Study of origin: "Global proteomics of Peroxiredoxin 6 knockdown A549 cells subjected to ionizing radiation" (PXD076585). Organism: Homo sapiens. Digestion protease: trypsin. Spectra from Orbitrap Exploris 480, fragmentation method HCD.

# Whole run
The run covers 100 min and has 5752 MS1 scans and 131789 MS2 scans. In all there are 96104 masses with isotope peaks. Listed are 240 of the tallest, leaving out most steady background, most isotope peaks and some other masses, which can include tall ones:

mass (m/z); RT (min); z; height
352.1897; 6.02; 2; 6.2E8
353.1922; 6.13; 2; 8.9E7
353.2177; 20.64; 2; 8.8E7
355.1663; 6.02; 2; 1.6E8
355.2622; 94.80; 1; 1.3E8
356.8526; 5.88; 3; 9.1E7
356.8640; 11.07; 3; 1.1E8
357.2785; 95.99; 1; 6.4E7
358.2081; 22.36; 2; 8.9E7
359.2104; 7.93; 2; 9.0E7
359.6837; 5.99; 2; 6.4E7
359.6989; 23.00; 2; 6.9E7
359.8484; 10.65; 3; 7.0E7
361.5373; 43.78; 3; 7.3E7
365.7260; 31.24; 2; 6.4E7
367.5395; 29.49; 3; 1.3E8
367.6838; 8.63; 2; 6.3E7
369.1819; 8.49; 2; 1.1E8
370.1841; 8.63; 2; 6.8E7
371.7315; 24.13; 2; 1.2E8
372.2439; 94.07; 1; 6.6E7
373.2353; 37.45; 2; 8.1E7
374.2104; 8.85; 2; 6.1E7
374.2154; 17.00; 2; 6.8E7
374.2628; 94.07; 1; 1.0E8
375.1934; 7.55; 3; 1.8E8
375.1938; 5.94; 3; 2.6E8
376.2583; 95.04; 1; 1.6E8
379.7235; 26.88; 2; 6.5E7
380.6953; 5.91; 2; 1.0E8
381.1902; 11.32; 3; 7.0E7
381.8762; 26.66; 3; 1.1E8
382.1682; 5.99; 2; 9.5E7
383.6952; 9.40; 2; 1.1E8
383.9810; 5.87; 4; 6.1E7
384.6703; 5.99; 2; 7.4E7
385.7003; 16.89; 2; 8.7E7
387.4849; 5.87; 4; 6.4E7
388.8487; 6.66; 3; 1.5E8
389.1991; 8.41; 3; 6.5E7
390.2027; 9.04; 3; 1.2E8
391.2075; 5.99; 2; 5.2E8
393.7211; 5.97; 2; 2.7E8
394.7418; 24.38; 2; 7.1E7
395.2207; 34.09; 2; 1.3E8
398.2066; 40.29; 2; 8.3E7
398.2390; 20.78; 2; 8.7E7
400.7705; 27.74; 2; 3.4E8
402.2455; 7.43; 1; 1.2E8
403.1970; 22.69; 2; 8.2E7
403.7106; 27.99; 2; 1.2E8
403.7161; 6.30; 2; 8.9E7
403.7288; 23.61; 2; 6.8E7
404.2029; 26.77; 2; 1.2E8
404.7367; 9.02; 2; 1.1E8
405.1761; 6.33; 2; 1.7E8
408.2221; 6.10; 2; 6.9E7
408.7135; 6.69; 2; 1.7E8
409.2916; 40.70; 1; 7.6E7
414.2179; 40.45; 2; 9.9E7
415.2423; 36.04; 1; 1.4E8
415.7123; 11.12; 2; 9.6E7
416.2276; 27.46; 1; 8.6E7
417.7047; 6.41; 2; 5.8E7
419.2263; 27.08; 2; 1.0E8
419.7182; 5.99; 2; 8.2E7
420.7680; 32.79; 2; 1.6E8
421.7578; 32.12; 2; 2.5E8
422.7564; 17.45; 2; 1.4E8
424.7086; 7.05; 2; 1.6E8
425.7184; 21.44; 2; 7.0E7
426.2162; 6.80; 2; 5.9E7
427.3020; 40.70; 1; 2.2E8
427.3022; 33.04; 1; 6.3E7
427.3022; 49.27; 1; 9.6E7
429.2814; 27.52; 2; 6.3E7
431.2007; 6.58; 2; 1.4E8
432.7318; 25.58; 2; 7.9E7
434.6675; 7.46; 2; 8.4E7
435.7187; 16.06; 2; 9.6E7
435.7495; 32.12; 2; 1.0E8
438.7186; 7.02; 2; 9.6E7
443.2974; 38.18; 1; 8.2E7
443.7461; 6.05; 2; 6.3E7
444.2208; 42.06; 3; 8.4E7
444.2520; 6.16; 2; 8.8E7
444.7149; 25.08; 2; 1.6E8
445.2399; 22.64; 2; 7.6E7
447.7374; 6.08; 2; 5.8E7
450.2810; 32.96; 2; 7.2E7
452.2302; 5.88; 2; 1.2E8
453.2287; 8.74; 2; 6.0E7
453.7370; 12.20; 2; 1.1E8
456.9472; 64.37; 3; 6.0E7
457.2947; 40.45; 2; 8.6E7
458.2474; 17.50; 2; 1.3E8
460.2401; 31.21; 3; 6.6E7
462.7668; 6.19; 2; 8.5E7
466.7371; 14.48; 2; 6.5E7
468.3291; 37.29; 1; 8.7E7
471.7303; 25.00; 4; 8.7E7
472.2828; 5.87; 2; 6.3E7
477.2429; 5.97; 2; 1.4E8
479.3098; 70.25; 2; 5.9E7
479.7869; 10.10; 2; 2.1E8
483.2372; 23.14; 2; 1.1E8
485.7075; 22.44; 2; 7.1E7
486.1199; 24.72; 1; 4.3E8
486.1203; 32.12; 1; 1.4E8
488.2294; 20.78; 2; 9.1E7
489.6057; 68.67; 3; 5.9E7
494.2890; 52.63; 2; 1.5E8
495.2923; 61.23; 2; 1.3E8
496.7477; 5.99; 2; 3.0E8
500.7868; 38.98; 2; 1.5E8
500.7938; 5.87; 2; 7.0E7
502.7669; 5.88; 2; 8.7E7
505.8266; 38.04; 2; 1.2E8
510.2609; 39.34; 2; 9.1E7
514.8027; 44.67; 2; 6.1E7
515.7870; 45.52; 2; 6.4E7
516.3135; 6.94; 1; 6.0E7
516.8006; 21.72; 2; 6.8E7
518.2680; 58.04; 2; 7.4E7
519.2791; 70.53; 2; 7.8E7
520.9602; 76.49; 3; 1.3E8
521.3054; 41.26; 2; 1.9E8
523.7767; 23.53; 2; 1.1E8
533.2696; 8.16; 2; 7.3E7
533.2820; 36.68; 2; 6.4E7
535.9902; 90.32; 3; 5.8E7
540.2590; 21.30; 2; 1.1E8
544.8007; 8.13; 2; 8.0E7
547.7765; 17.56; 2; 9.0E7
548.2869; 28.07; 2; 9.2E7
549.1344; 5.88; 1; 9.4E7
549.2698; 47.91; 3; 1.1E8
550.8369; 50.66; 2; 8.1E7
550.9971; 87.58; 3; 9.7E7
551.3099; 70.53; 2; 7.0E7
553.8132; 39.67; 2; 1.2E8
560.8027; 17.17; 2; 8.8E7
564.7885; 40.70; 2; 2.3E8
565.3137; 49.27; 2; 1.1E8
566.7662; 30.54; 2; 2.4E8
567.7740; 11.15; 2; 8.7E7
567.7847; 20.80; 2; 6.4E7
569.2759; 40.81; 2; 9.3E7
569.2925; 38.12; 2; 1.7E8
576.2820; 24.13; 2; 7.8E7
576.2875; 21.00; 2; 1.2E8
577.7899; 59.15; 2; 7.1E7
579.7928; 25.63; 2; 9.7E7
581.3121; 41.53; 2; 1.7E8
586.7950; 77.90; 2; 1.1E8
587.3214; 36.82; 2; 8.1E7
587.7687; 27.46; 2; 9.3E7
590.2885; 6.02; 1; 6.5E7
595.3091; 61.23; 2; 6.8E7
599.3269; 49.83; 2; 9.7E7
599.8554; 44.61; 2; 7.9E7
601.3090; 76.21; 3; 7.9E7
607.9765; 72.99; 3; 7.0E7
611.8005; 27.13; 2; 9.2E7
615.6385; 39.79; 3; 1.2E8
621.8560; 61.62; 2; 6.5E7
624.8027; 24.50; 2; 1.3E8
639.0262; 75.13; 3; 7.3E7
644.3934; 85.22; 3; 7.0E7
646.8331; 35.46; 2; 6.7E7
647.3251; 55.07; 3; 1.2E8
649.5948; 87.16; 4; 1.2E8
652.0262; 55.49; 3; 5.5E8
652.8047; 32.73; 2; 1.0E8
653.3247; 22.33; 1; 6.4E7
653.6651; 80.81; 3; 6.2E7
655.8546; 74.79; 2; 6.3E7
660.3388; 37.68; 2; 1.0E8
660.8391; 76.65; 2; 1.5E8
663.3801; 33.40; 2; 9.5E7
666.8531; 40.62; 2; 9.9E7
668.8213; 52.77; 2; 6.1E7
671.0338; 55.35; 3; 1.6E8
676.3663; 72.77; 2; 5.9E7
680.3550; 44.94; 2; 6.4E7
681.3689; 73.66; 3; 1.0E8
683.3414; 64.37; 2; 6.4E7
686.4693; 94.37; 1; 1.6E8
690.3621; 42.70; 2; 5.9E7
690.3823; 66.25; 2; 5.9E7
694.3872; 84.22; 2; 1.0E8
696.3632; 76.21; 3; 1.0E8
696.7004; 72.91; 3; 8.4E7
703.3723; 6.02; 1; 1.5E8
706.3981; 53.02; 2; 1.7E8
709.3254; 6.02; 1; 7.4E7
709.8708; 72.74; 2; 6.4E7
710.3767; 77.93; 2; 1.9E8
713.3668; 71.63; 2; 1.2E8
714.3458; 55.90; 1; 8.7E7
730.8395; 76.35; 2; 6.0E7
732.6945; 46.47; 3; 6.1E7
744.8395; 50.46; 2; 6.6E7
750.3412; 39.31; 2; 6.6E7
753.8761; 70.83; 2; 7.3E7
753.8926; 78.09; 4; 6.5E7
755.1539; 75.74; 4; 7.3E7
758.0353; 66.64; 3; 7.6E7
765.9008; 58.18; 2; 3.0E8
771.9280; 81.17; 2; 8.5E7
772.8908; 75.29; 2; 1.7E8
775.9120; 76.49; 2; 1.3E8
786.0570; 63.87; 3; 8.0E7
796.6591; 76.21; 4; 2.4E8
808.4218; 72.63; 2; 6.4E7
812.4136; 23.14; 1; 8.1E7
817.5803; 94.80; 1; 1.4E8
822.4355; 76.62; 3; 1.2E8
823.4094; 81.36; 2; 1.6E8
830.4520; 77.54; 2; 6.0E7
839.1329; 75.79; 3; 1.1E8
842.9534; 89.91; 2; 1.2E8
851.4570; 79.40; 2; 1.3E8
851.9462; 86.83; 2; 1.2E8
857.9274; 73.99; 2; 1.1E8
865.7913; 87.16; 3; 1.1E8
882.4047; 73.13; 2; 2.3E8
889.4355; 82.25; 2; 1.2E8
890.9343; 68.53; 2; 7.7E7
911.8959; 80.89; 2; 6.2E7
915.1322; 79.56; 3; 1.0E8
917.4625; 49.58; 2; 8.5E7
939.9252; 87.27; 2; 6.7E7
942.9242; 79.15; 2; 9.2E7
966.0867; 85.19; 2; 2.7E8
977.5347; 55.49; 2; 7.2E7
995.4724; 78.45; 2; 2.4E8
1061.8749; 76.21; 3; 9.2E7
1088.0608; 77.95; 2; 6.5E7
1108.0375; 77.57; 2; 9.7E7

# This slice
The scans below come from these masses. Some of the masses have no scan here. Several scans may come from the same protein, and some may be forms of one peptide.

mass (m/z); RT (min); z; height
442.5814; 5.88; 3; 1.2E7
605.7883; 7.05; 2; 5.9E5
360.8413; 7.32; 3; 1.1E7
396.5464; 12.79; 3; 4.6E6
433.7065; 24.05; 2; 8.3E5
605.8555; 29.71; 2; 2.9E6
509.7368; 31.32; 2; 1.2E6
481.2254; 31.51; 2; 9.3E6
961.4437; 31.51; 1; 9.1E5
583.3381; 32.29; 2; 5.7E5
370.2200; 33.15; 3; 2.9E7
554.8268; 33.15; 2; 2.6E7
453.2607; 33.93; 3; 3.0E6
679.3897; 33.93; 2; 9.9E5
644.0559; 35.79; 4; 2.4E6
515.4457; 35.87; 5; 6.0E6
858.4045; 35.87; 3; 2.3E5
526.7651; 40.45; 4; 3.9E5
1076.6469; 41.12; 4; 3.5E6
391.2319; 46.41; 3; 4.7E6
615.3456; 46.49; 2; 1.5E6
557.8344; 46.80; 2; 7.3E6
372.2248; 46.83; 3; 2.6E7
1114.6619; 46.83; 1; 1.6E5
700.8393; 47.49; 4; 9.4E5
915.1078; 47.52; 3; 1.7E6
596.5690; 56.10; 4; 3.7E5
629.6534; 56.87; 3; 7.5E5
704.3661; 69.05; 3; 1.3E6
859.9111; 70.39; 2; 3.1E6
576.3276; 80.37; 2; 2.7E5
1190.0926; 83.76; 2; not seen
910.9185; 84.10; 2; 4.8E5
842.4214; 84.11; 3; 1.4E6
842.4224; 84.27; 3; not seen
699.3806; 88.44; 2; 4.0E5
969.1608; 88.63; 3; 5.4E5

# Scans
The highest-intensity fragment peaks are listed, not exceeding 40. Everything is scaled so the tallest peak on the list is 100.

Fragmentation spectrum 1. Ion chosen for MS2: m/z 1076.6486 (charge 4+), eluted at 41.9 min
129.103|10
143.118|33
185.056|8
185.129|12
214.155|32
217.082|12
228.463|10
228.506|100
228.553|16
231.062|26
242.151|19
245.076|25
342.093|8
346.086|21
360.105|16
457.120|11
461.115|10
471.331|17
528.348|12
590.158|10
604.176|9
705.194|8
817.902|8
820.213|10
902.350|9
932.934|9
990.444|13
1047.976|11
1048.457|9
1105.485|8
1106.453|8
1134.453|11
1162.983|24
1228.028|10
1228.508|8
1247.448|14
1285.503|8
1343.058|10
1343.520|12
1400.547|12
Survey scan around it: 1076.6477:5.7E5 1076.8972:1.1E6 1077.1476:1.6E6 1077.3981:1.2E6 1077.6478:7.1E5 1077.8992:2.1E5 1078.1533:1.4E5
Identified fragments: -
Candidates: no reliable match

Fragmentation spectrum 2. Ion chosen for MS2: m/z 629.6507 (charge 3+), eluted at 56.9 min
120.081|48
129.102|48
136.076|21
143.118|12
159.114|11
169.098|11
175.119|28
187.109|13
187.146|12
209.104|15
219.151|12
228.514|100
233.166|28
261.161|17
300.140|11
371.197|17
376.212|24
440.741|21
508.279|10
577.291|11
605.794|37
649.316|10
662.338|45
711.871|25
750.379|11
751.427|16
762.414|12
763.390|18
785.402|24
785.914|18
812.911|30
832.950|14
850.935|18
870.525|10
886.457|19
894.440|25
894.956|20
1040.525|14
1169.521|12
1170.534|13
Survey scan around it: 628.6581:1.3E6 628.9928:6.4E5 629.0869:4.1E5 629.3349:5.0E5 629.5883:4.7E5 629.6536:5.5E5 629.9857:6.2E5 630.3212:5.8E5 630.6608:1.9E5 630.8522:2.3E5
Identified fragments: 120.081: immonium F, 159.114: a2, 169.098: b2-H2O, 175.119: y1, 187.109: b2, 300.140: b3-H2O, 376.212: y6++, 440.741: y7++, 577.291: y10++, 605.794: y11++, 662.338: y12++, 711.871: y13++, 751.427: y6, 785.402: y14++, 850.935: y15++, 894.440: y16++
Candidates:
1) VSMFVLGTGDEPPPERR (prob. 99%)

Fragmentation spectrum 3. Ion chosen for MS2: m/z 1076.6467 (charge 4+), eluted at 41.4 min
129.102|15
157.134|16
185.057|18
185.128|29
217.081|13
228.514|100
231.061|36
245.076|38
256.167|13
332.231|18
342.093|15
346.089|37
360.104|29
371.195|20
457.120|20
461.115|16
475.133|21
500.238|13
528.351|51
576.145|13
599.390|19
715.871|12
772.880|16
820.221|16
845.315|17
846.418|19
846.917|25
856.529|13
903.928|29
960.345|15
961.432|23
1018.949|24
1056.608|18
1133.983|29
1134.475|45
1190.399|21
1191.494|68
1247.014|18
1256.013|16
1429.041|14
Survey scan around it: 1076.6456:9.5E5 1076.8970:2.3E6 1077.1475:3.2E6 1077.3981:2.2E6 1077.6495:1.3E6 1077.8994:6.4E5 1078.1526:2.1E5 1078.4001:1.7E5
Identified fragments: 129.102: y1-H2O, 157.134: a2, 185.128: b2, 217.081: DE-CO internal, 231.061: DD internal, 245.076: DE internal, 256.167: b3, 332.231: y2, 342.093: DED-H2O internal, 346.089: DDD internal, 360.104: DED internal, 371.195: b4, 461.115: DDDD internal, 475.133: DEDD internal, 500.238: b5, 528.351: y4, 599.390: y5, 772.880: y13++, 845.315: b8, 846.418: y14++, 846.917: y14++ isotope, 856.529: y7, 903.928: y15++, 960.345: b9, 961.432: y16++, 1018.949: y17++, 1056.608: y9, 1133.983: y19++, 1134.475: y19++ isotope, 1190.399: b11, 1191.494: y20++, 1247.014: y21-H2O++, 1256.013: y21++
Candidates:
1) LAADEDDDDDDEEDDDEDDDDDDFDDEEAEEKAPVK[Carbamidomethyl]K (prob. 75%)

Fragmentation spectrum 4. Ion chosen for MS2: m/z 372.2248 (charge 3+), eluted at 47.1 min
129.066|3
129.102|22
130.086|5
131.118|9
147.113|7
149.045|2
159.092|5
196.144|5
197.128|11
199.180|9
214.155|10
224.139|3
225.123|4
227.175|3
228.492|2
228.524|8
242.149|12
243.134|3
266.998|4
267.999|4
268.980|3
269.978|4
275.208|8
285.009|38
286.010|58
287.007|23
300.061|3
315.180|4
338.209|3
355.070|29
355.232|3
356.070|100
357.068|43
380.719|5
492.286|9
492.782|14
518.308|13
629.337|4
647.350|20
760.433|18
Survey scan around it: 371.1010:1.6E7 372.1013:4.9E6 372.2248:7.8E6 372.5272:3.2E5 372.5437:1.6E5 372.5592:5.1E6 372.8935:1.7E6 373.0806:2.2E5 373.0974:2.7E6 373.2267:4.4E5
Identified fragments: 129.102: y1-H2O, 130.086: y1-NH3, 147.113: y1, 159.092: immonium W, 214.155: a2, 224.139: b2-H2O, 225.123: b2-NH3, 242.149: b2, 275.208: y2, 338.209: b3-NH3, 355.232: b3, 380.719: y6++, 492.286: y8-H2O++, 492.782: y8-NH3++, 518.308: y4, 629.337: y5-H2O, 647.350: y5, 760.433: y6
Candidates:
1) IQILEGWKK (prob. 99%)

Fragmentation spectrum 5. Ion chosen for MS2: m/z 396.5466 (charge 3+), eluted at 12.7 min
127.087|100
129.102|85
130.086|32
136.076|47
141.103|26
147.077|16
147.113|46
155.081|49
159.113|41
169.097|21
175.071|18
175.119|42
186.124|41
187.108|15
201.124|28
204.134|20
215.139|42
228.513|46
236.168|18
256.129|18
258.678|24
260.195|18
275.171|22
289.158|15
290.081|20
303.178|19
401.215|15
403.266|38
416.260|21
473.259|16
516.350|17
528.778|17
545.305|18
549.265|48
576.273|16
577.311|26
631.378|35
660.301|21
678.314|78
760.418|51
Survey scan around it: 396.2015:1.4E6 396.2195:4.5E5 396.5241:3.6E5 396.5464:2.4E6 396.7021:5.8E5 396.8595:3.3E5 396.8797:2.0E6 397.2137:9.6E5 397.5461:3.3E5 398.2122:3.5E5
Identified fragments: 127.087: a2, 129.102: y1-H2O, 130.086: y1-NH3, 147.113: y1, 155.081: b2, 201.124: y2-NH3, 258.678: y4++, 403.266: y3, 516.350: y4, 631.378: y5, 760.418: y6
Candidates:
1) GPSSVEDIK[Carbamidomethyl]AK (prob. 50%)
2) GPSSVEDIKAK[Carbamidomethyl] (prob. 15%)
These differ only in where the modification sits.

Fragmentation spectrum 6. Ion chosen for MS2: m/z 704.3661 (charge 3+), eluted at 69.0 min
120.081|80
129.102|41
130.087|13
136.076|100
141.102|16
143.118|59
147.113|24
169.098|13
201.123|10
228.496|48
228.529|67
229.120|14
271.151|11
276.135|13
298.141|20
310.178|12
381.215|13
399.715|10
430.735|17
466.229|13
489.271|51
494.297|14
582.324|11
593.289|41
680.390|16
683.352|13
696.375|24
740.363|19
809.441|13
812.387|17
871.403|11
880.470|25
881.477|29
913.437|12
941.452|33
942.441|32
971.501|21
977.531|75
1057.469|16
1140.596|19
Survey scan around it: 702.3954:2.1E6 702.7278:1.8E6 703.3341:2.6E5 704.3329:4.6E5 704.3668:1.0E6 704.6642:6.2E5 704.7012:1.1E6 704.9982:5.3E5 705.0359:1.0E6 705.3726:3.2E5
Identified fragments: 120.081: immonium F, 129.102: y1-H2O, 130.087: y1-NH3, 136.076: immonium Y, 141.102: b2-H2O++, 147.113: y1, 169.098: PA internal, 276.135: FQ internal, 298.141: PAE internal, 310.178: y2, 381.215: y3, 489.271: y9++, 494.297: y4, 582.324: b5, 680.390: y6, 696.375: b6, 809.441: y7, 880.470: y8, 971.501: b8, 977.531: y9, 1140.596: y10
Candidates:
1) LK[Carbamidomethyl]DPANFQYPAESVLAYK (prob. 35%)
2) [Carbamidomethyl]-LKDPANFQYPAESVLAYK (prob. 25%)
3) LKD[Carbamidomethyl]PANFQYPAESVLAYK (prob. 15%)
These differ only in where the modification sits.

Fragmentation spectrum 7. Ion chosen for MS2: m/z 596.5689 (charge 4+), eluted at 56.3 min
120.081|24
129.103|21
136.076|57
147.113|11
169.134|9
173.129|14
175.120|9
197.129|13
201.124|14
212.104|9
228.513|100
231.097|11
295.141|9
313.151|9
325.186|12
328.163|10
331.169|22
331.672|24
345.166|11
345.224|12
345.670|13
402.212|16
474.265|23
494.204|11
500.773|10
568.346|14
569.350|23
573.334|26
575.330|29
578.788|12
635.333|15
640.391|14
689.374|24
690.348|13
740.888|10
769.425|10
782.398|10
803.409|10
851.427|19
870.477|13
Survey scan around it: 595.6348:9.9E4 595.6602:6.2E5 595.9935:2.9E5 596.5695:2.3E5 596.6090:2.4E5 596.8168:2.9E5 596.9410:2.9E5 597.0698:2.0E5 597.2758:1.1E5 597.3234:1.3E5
Identified fragments: 120.081: immonium F, 136.076: immonium Y, 175.120: y1, 295.141: PNT-H2O internal, 313.151: PNT internal, 325.186: IPN internal, 575.330: y5, 578.788: b9++, 635.333: b10++, 689.374: y6, 740.888: b12++, 782.398: b13-H2O++
Candidates:
1) KVIEDRDHYIPNTLNPVFGR (prob. 90%)

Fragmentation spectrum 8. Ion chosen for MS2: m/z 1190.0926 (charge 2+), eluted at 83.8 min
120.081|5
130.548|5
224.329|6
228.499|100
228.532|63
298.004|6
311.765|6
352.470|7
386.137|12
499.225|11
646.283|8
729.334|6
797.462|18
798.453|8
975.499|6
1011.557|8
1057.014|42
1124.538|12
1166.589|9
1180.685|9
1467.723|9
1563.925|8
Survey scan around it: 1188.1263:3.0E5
Identified fragments: 120.081: immonium F, 797.462: y6, 1011.557: y8, 1124.538: y18-H2O++, 1467.723: b12
Candidates:
1) IGMEIM[Oxidation]SYQIWVDYINFLK (prob. 35%)
2) IGM[Oxidation]EIMSYQIWVDYINFLK (prob. 25%)
These differ only in where the modification sits.

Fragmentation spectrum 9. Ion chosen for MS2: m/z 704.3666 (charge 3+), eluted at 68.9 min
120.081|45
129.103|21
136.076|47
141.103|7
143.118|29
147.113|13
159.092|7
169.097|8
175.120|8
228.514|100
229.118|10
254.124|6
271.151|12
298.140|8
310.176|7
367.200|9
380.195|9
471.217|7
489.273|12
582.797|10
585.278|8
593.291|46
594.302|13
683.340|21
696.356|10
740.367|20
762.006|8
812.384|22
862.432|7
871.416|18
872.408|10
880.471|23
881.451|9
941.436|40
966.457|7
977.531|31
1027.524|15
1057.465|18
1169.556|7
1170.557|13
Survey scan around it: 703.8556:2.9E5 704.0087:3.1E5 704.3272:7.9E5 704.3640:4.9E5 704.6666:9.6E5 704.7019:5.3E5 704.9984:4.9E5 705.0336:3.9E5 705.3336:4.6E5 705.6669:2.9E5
Identified fragments: 120.081: immonium F, 129.103: y1-H2O, 136.076: immonium Y, 141.103: b2-H2O++, 147.113: y1, 298.140: PAE internal, 310.176: y2, 489.273: y9++, 696.356: b6, 880.471: y8, 977.531: y9
Candidates:
1) LK[Carbamidomethyl]DPANFQYPAESVLAYK (prob. 20%)
2) [Carbamidomethyl]-LKDPANFQYPAESVLAYK (prob. 10%)
3) LKD[Carbamidomethyl]PANFQYPAESVLAYK (prob. 10%)
These differ only in where the modification sits.

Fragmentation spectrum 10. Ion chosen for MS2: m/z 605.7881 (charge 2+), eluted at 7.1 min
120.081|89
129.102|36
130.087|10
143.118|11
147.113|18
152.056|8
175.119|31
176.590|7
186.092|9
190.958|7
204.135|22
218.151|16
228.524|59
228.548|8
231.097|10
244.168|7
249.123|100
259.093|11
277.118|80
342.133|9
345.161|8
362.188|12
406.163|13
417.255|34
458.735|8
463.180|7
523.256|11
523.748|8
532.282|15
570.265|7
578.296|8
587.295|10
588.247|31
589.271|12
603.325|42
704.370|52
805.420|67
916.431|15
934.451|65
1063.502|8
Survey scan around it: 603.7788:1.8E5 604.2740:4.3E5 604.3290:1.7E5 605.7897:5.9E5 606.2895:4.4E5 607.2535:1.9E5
Identified fragments: -
Candidates: no reliable match

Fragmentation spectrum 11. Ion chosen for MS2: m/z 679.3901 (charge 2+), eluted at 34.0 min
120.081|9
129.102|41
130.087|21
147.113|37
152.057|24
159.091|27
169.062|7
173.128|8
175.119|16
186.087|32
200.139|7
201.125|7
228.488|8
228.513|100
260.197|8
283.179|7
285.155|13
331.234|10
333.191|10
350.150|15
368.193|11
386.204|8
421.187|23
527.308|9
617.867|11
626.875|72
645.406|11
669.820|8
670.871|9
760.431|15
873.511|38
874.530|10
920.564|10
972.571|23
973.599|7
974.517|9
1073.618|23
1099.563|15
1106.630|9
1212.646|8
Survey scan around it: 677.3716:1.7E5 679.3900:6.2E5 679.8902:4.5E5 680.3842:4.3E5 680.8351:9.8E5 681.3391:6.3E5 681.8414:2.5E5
Identified fragments: 129.102: y1-H2O, 130.087: y1-NH3, 147.113: y1, 169.062: b2-NH3, 186.087: b2, 285.155: b3, 368.193: b4-H2O, 386.204: b4, 645.406: y5, 670.871: p-NH3++, 760.431: y6, 873.511: y7, 972.571: y8, 1073.618: y9
Candidates:
1) ANVTVLDTQIRK (prob. 98%)

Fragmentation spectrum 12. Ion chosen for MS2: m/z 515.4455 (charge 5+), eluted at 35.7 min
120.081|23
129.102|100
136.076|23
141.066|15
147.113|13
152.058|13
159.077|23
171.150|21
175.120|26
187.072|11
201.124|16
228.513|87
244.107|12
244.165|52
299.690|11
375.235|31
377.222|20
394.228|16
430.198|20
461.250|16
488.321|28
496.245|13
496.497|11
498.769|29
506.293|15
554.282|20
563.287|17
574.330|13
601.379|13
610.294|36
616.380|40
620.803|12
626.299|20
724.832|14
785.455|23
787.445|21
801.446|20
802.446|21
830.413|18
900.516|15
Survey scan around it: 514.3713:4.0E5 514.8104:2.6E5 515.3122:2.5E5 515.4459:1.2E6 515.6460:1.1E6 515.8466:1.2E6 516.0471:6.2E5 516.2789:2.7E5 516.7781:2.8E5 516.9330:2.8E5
Identified fragments: 120.081: immonium F, 136.076: immonium Y, 159.077: a2, 175.120: y1, 187.072: b2, 201.124: LS internal, 244.107: b6+++, 299.690: y5-H2O++, 375.235: y3, 377.222: y6++, 430.198: b4, 488.321: y4, 498.769: y8++, 554.282: y9-H2O++, 563.287: y9++, 610.294: b10++, 616.380: y5, 620.803: y10++, 724.832: b12++
Candidates:
1) ADKDYHFKVDNDENEHQLSLR (prob. 99%)

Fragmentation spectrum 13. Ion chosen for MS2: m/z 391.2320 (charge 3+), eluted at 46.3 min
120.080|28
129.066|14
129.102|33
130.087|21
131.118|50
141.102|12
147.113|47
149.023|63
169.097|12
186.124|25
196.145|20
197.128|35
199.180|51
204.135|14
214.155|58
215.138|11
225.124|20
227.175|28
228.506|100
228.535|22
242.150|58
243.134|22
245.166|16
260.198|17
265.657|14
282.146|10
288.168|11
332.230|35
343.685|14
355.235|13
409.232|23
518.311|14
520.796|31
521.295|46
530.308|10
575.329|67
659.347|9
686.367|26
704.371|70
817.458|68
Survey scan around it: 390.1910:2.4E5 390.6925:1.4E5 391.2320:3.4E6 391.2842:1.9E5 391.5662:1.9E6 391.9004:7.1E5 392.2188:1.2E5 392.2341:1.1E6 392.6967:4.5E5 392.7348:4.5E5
Compared with scan 4, this peptide measures about 57.02 Da heavier. Shared peaks include that scan's b2, b3 and y1. Moved by the same mass, divided by the ion's charge: scan 4's y2 to 332.230, y4 to 575.329, y5 to 704.371, y6 to 817.458, y6++ to 409.232.
Identified fragments: 129.102: y1-H2O, 130.087: y1-NH3, 147.113: y1, 199.180: IL-CO internal, 214.155: a2, 215.138: LE-CO internal, 225.124: b2-NH3, 227.175: IL internal, 242.150: b2, 243.134: LE internal, 288.168: y4++, 332.230: y2, 343.685: y5-H2O++, 355.235: b3, 409.232: y6++, 518.311: y3, 520.796: y8-H2O++, 521.295: y8-NH3++, 575.329: y4, 686.367: y5-H2O, 704.371: y5, 817.458: y6
Candidates:
1) IQILEGWK[Carbamidomethyl]K (prob. 75%)

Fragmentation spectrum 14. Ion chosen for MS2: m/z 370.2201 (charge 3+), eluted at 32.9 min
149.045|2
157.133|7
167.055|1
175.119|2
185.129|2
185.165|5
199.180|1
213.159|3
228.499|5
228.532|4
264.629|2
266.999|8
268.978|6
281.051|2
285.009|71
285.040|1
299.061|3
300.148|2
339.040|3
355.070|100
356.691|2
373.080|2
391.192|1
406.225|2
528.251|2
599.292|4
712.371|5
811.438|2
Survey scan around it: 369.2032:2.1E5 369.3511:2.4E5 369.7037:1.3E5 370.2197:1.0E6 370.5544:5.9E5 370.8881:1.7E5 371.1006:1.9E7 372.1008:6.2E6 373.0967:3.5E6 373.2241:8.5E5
Identified fragments: 157.133: a2, 175.119: y1, 185.129: b2, 264.629: y4++, 300.148: y5++, 356.691: y6++, 391.192: y3, 406.225: y7++, 528.251: y4, 599.292: y5, 712.371: y6, 811.438: y7
Candidates:
1) ALIVLAHSER (prob. 90%)

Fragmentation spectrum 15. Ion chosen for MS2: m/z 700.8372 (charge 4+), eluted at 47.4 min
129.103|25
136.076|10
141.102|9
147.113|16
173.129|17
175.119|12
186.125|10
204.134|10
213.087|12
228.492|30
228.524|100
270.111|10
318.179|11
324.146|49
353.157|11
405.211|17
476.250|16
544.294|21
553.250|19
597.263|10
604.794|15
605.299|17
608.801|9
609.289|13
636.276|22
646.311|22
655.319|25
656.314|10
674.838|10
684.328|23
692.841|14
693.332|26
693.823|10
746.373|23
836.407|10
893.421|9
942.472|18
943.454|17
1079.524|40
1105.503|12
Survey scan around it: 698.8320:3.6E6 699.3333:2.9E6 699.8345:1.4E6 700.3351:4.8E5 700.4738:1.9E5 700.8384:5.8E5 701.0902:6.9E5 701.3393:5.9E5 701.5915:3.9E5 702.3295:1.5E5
Identified fragments: -
Candidates: unknown

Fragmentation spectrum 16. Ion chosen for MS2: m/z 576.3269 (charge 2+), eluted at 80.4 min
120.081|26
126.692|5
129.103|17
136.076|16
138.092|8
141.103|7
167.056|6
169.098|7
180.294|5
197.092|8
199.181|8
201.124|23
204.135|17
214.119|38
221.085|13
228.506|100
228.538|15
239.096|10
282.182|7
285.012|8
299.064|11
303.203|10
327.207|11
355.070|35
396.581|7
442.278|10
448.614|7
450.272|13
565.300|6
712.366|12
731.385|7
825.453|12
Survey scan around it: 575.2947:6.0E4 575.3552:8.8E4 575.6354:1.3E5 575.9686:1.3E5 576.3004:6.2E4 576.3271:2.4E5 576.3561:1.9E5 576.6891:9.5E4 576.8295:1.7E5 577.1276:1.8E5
Identified fragments: -
Candidates: unknown

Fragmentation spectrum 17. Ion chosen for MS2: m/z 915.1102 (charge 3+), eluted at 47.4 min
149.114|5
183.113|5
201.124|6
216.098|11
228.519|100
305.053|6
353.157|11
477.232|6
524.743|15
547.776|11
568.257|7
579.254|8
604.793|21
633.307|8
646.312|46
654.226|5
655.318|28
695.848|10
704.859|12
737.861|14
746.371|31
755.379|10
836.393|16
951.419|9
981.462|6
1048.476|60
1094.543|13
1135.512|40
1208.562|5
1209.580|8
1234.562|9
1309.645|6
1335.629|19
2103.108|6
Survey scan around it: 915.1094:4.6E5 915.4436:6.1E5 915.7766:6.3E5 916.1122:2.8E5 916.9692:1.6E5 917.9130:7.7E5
Identified fragments: 183.113: TV-H2O internal, 201.124: TV internal, 216.098: b2, 353.157: b3, 524.743: y11++, 547.776: b10++, 568.257: y12++, 579.254: y6, 604.793: b11++, 646.312: b12-H2O++, 655.318: b12++, 695.848: b13-H2O++, 704.859: b13++, 746.371: b14-H2O++, 755.379: b14++, 836.393: y9, 951.419: y10, 981.462: b9, 1048.476: y11, 1094.543: b10, 1135.512: y12, 1208.562: b11, 1234.562: y13, 1309.645: b12, 1335.629: y14
Candidates:
1) TNHIGHTGYLNTVTVSPDGSLC[Carbamidomethyl]ASGGK (prob. 99%)

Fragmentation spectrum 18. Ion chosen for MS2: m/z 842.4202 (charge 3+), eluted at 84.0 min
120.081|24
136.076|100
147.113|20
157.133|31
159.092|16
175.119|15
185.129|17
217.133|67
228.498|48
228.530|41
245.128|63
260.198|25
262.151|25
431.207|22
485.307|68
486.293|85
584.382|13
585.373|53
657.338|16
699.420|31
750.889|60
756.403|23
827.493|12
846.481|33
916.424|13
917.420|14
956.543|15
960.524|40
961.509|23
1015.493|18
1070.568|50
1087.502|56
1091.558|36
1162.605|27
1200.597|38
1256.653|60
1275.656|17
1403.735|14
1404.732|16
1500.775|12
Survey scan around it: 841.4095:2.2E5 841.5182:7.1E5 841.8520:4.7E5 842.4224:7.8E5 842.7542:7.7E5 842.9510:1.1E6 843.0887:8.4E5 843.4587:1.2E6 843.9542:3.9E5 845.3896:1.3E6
Identified fragments: 120.081: immonium F, 136.076: immonium Y, 159.092: immonium W, 175.119: y1, 245.128: y2-NH3, 262.151: y2, 585.373: y5, 657.338: b5, 699.420: y6, 756.403: b6, 846.481: y7, 960.524: y8, 1087.502: b9, 1091.558: y9, 1162.605: y10, 1200.597: b10
Candidates:
1) K[Carbamidomethyl]GWEVVESDLYAMNFNPIISR (prob. 45%)
2) KGWE[Carbamidomethyl]VVESDLYAMNFNPIISR (prob. 15%)
3) [Carbamidomethyl]-KGWEVVESDLYAMNFNPIISR (prob. 10%)
These differ only in where the modification sits.

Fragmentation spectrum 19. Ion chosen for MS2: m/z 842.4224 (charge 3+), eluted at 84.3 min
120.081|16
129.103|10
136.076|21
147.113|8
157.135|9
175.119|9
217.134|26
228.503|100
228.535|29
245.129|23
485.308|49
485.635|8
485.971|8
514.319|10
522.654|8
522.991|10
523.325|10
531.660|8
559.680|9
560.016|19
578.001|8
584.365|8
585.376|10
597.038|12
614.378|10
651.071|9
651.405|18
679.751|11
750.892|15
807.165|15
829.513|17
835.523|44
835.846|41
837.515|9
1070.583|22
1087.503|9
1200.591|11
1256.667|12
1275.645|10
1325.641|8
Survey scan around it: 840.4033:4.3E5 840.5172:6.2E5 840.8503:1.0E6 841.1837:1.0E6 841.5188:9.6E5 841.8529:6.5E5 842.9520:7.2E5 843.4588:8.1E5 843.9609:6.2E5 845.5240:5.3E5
Identified fragments: 120.081: immonium F, 136.076: immonium Y, 175.119: y1, 245.129: y2-NH3, 585.376: y5, 1087.503: b9, 1200.591: b10
Candidates:
1) KGWEVVESD[Carbamidomethyl]LYAMNFNPIISR (prob. 10%)
2) KGWEVVE[Carbamidomethyl]SDLYAMNFNPIISR (prob. 10%)
3) KGWE[Carbamidomethyl]VVESDLYAMNFNPIISR (prob. 10%)
These differ only in where the modification sits.

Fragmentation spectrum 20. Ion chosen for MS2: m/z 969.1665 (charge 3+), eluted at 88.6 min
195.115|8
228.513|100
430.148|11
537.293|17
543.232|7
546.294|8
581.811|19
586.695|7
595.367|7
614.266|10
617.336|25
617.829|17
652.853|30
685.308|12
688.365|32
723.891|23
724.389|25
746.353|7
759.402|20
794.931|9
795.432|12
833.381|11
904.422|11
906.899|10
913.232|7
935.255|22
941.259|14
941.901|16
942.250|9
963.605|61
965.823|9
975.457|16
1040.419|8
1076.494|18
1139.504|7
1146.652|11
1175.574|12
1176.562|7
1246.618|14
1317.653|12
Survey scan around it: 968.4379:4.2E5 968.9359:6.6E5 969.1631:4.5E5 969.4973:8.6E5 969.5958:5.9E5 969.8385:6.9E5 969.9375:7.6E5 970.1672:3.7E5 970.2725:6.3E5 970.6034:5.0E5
Identified fragments: 537.293: b12-H2O++, 546.294: b12++, 581.811: b13++, 617.336: b14++, 652.853: b15++, 688.365: b16++, 723.891: b17++, 724.389: b17++ isotope, 746.353: y6, 759.402: b18++, 794.931: b19++, 795.432: b19++ isotope, 833.381: y7, 904.422: y8, 975.457: y9, 1076.494: y10, 1175.574: y11, 1246.618: y12, 1317.653: y13
Candidates:
1) HLLPTSGAAATAAAAAAAAAAVTAASTSYYGR (prob. 90%)

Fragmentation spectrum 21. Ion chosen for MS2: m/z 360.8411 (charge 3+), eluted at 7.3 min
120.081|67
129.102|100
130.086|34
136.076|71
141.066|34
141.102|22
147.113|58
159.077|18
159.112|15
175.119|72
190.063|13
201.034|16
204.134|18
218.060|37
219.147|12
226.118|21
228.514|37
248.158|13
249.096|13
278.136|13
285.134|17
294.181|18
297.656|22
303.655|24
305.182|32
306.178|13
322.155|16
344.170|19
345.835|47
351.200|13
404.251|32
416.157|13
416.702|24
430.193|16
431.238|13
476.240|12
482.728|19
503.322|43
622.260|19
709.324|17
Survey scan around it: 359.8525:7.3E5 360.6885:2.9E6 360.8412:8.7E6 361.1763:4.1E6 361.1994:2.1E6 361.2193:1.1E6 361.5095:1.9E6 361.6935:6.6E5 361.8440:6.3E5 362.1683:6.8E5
Identified fragments: 120.081: immonium F, 129.102: y1-H2O, 130.086: y1-NH3, 136.076: immonium Y, 147.113: y1, 159.077: a2, 294.181: y2, 297.656: y4++, 416.157: DYH internal, 431.238: y3, 709.324: y5
Candidates:
1) ADK[Carbamidomethyl]DYHFK (prob. 40%)
2) AD[Carbamidomethyl]KDYHFK (prob. 15%)
3) [Carbamidomethyl]-ADKDYHFK (prob. 15%)
These differ only in where the modification sits.

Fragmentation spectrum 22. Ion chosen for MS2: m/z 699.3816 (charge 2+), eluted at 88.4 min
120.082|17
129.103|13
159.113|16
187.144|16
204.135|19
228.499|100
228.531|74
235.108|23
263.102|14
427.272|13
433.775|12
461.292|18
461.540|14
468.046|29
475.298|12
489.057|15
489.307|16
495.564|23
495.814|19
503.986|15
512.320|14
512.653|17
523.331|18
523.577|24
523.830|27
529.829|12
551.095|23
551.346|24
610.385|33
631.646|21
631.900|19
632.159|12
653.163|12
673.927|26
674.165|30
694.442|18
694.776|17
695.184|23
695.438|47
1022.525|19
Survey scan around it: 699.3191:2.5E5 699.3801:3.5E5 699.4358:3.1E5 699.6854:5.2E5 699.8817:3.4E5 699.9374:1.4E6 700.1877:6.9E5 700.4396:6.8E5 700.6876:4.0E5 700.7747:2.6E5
Identified fragments: 120.082: immonium F, 129.103: y1-H2O, 187.144: a2, 204.135: y2
Candidates:
1) LTDFNFLMVLGK (prob. 60%)

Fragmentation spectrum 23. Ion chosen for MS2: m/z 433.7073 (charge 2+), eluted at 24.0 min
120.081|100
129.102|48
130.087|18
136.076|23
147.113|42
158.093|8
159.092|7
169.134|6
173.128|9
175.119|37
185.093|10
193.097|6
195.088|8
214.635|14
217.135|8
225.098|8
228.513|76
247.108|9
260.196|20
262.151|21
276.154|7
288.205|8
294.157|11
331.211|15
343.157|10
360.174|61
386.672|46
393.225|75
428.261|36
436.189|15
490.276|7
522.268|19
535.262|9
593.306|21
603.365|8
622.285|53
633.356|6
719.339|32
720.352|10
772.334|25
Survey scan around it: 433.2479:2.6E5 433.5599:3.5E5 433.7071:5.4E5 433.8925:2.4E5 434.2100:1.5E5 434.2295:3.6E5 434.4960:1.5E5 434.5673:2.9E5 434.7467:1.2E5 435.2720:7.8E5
Identified fragments: 120.081: immonium F, 129.102: y1-H2O, 130.087: y1-NH3, 147.113: y1, 217.135: a2, 276.154: y2, 360.174: y6++, 436.189: y3, 535.262: y4, 622.285: y5, 719.339: y6
Candidates:
1) FPSVC[Carbamidomethyl]EK (prob. 99%)

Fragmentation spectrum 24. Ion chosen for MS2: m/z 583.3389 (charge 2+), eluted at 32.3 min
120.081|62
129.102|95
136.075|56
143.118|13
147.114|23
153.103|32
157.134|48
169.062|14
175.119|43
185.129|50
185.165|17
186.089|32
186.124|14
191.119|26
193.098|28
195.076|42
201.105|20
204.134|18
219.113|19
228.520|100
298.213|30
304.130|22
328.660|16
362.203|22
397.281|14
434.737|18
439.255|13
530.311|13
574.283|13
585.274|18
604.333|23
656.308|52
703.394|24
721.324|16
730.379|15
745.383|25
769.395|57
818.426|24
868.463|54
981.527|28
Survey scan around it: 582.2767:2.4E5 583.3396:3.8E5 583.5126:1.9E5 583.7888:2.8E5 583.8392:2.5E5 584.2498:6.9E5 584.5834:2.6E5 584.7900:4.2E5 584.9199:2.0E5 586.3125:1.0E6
Identified fragments: 157.134: a2, 175.119: y1, 185.129: b2, 298.213: b3, 328.660: y5++, 397.281: b4, 434.737: y7++, 585.274: y4, 656.308: y5, 769.395: y6, 868.463: y7
Candidates:
1) ALIVLAH[Carbamidomethyl]SER (prob. 45%)
2) ALIVLAHSE[Carbamidomethyl]R (prob. 25%)
These differ only in where the modification sits.

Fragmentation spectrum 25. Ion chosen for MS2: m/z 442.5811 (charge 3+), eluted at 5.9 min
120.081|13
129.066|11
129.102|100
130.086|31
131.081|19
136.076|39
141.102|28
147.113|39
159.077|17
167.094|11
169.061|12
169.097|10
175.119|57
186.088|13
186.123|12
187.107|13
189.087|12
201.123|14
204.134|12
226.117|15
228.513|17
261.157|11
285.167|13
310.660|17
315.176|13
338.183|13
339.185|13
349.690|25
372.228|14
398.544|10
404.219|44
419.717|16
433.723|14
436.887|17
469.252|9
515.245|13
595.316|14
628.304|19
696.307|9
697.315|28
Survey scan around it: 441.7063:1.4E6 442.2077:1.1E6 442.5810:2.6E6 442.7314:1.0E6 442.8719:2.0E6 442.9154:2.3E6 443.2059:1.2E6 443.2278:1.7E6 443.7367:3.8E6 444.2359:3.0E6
Identified fragments: 129.102: y1-H2O, 130.086: y1-NH3, 147.113: y1, 315.176: b3, 372.228: y3, 419.717: b9-NH3++, 469.252: b5
Candidates:
1) RSAPGGGSK[Carbamidomethyl]VPQK (prob. 35%)

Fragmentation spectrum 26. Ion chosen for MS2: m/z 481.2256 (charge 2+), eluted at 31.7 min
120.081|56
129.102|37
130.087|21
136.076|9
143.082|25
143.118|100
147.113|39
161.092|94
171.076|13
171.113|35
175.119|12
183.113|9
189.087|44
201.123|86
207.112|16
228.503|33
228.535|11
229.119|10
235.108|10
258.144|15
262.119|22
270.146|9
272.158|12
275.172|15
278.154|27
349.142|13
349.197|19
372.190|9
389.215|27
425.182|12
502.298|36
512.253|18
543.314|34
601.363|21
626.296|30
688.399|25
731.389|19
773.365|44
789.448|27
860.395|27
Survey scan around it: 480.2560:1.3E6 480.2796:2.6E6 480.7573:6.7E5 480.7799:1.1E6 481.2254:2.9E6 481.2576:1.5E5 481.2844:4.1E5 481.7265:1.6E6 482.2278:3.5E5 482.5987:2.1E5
Identified fragments: 120.081: immonium F, 129.102: y1-H2O, 130.087: y1-NH3, 136.076: immonium Y, 147.113: y1, 161.092: a2, 171.076: b2-H2O, 189.087: b2, 278.154: y2, 425.182: FNY internal, 512.253: y4, 626.296: y5, 773.365: y6, 860.395: y7
Candidates:
1) TSFNYAMK (prob. 99%)
Apparently also in the isolation window: GLTSVINQK (2+, m/z 480.28): 171.113: b2, 275.172: y2, 389.215: y3, 502.298: y4, 601.363: y5, 688.399: y6, 789.448: y7

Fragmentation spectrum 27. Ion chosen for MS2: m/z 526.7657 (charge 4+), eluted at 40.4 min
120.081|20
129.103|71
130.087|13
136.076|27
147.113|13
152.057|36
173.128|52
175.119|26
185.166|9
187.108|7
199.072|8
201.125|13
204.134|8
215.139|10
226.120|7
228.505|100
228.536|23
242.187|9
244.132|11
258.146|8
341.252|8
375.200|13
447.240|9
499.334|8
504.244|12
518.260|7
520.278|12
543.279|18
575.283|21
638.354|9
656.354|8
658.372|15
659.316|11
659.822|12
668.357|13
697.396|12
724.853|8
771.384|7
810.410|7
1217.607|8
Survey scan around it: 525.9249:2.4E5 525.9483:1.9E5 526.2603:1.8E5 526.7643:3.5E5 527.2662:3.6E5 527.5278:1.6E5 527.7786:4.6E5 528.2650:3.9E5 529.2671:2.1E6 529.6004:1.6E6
Identified fragments: 175.119: y1, 258.146: b2, 375.200: y3, 504.244: y4, 543.279: b5, 575.283: y5, 638.354: b6-H2O, 656.354: b6, 659.316: b12++, 659.822: b12++ isotope, 724.853: y13++, 771.384: b7
Candidates:
1) KEEGVIDSSDKEIVAEAER (prob. 99%)

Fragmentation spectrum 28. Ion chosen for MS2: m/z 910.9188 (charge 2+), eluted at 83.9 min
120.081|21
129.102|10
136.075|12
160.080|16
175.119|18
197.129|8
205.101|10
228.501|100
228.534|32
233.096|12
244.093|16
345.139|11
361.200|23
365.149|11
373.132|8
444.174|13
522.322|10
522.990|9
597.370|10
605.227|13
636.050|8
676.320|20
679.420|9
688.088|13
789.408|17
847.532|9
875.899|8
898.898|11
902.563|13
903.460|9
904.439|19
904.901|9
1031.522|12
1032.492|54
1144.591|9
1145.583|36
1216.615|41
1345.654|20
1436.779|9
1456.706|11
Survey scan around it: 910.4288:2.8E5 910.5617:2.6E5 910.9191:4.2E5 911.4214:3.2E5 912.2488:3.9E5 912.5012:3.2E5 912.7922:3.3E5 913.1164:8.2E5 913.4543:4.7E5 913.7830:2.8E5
Identified fragments: 175.119: y1, 205.101: a2, 233.096: b2, 244.093: DQ internal, 345.139: TDQ internal, 361.200: y2, 444.174: DQEA internal, 605.227: b5, 676.320: y4, 789.408: y5, 904.439: y6, 1032.492: y7, 1145.583: y8, 1216.615: y9, 1345.654: y10, 1456.706: y11-NH3
Candidates:
1) MTDQEAIQDLWQ[Deamidated]WR (prob. 98%)

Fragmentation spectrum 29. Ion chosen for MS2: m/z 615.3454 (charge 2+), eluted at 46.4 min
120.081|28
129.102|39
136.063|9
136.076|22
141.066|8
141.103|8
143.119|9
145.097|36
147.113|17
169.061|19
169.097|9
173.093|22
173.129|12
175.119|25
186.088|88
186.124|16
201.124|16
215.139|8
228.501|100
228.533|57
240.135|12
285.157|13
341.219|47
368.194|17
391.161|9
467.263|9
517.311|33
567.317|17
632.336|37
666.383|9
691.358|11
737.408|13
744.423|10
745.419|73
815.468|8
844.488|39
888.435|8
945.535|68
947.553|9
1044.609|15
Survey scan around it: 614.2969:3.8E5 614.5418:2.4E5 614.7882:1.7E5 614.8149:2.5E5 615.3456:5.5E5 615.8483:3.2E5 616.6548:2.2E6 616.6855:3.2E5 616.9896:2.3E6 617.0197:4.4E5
Relative to scan 11, this peptide measures about 128.09 Da lighter. The peaks in common include scan 11's b2 and b3. Shifted by that mass: scan 11's y5 to 517.311 (y4 here), y6 to 632.336 (y5 here), y7 to 745.419 (y6 here), y8 to 844.488 (y7 here), y9 to 945.535 (y8 here).
Identified fragments: 169.061: b2-NH3, 173.129: VT-CO internal, 175.119: y1, 186.088: b2, 201.124: VT internal, 285.157: b3, 368.194: b4-H2O, 467.263: b5-H2O, 517.311: y4, 632.336: y5, 745.419: y6, 844.488: y7, 945.535: y8, 1044.609: y9
Candidates:
1) ANVTVLDTQIR (prob. 99%)

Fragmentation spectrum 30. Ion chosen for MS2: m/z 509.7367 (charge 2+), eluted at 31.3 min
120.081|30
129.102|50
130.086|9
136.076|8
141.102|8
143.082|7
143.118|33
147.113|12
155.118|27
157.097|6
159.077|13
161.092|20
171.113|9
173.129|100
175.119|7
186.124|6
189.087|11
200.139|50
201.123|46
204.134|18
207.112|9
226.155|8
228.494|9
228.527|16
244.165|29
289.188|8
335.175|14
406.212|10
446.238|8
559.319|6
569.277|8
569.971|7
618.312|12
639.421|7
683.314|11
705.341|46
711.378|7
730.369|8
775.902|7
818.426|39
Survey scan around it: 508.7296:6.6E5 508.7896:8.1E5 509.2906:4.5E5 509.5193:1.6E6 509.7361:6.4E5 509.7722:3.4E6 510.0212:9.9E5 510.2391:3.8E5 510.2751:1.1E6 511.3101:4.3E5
Against scan 26, the neutral mass is about 57.02 Da heavier. The peaks in common include that scan's b2 and y1. Shifted by that mass: scan 26's y2 to 335.175, y4 to 569.277, y5 to 683.314.
Identified fragments: 120.081: immonium F, 129.102: y1-H2O, 130.086: y1-NH3, 136.076: immonium Y, 147.113: y1, 161.092: a2, 189.087: b2, 335.175: y2, 406.212: y3, 569.277: y4, 683.314: y5
Candidates:
1) TSFNYAM[Carbamidomethyl]K (prob. 75%)

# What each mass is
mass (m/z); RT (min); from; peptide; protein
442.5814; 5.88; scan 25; RSAPGGGSK[Carbamidomethyl]VPQK (only a guess); NPM1, if the peptide is right
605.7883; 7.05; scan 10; no label; -
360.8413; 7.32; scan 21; ADK[Carbamidomethyl]DYHFK (only a guess); NPM1, if the peptide is right
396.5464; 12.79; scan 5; GPSSVEDIK[Carbamidomethyl]AK (uncertain); NPM1, if the peptide is right
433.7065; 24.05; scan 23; FPSVC[Carbamidomethyl]EK; MYOF
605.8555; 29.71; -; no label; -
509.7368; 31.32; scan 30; TSFNYAM[Carbamidomethyl]K (uncertain); NQO1, if the peptide is right
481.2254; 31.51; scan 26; TSFNYAMK; NQO1
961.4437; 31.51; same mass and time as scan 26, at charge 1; TSFNYAMK; NQO1
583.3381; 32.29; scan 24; ALIVLAH[Carbamidomethyl]SER (only a guess); NQO1, if the peptide is right
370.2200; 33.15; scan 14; ALIVLAHSER; NQO1
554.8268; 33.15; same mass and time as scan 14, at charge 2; ALIVLAHSER; NQO1
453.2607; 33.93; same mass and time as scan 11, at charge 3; ANVTVLDTQIRK; MYOF
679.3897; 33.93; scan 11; ANVTVLDTQIRK; MYOF
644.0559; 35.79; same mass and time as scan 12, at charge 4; ADKDYHFKVDNDENEHQLSLR; NPM1
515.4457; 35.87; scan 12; ADKDYHFKVDNDENEHQLSLR; NPM1
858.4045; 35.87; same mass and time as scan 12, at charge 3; ADKDYHFKVDNDENEHQLSLR; NPM1
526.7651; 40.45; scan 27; KEEGVIDSSDKEIVAEAER; EIF5
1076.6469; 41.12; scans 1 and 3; LAADEDDDDDDEEDDDEDDDDDDFDDEEAEEKAPVK[Carbamidomethyl]K (uncertain); NPM1, if the peptide is right
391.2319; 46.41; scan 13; IQILEGWK[Carbamidomethyl]K (uncertain); NQO1, if the peptide is right
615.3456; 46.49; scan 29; ANVTVLDTQIR; MYOF
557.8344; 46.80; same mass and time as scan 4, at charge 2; IQILEGWKK; NQO1
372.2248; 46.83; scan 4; IQILEGWKK; NQO1
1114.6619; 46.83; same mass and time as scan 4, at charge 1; IQILEGWKK; NQO1
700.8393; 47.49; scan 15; no label; -
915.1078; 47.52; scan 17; TNHIGHTGYLNTVTVSPDGSLC[Carbamidomethyl]ASGGK; RACK1
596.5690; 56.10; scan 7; KVIEDRDHYIPNTLNPVFGR; MYOF
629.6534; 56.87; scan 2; VSMFVLGTGDEPPPERR; MYOF
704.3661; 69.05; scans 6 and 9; LK[Carbamidomethyl]DPANFQYPAESVLAYK (only a guess); NQO1, if the peptide is right
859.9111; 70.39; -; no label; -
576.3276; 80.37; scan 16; no label; -
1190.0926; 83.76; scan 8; IGMEIM[Oxidation]SYQIWVDYINFLK (only a guess); CSTF3, if the peptide is right
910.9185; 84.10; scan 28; MTDQEAIQDLWQ[Deamidated]WR; NPM1
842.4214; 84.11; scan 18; K[Carbamidomethyl]GWEVVESDLYAMNFNPIISR (only a guess); NQO1, if the peptide is right
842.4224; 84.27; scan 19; KGWEVVESD[Carbamidomethyl]LYAMNFNPIISR (only a guess); NQO1, if the peptide is right
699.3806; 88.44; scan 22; LTDFNFLMVLGK (uncertain); PRKCA (or a close relative), if the peptide is right
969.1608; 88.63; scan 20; HLLPTSGAAATAAAAAAAAAAVTAASTSYYGR; RBM4

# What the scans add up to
- Scans 2, 7, 11, 23 and 29: 5 peptides of Myoferlin (MYOF, Q9NZM1). These scans cover residues 318-334, 431-437, 713-724 and 1585-1604 of its 2061 residues.
- Scans 4, 14 and 26: 3 peptides of NAD(P)H dehydrogenase [quinone] 1 (NQO1, P15559). These scans cover residues 6-23 and 202-210 of its 274 residues. Scans 6, 9, 13, 18, 19, 24 and 30 may belong here too.
- Scans 12 and 28: 2 peptides of Nucleophosmin (NPM1, P06748). These scans cover residues 25-45 and 278-291 of its 294 residues. Scans 3, 5, 21 and 25 may belong here too.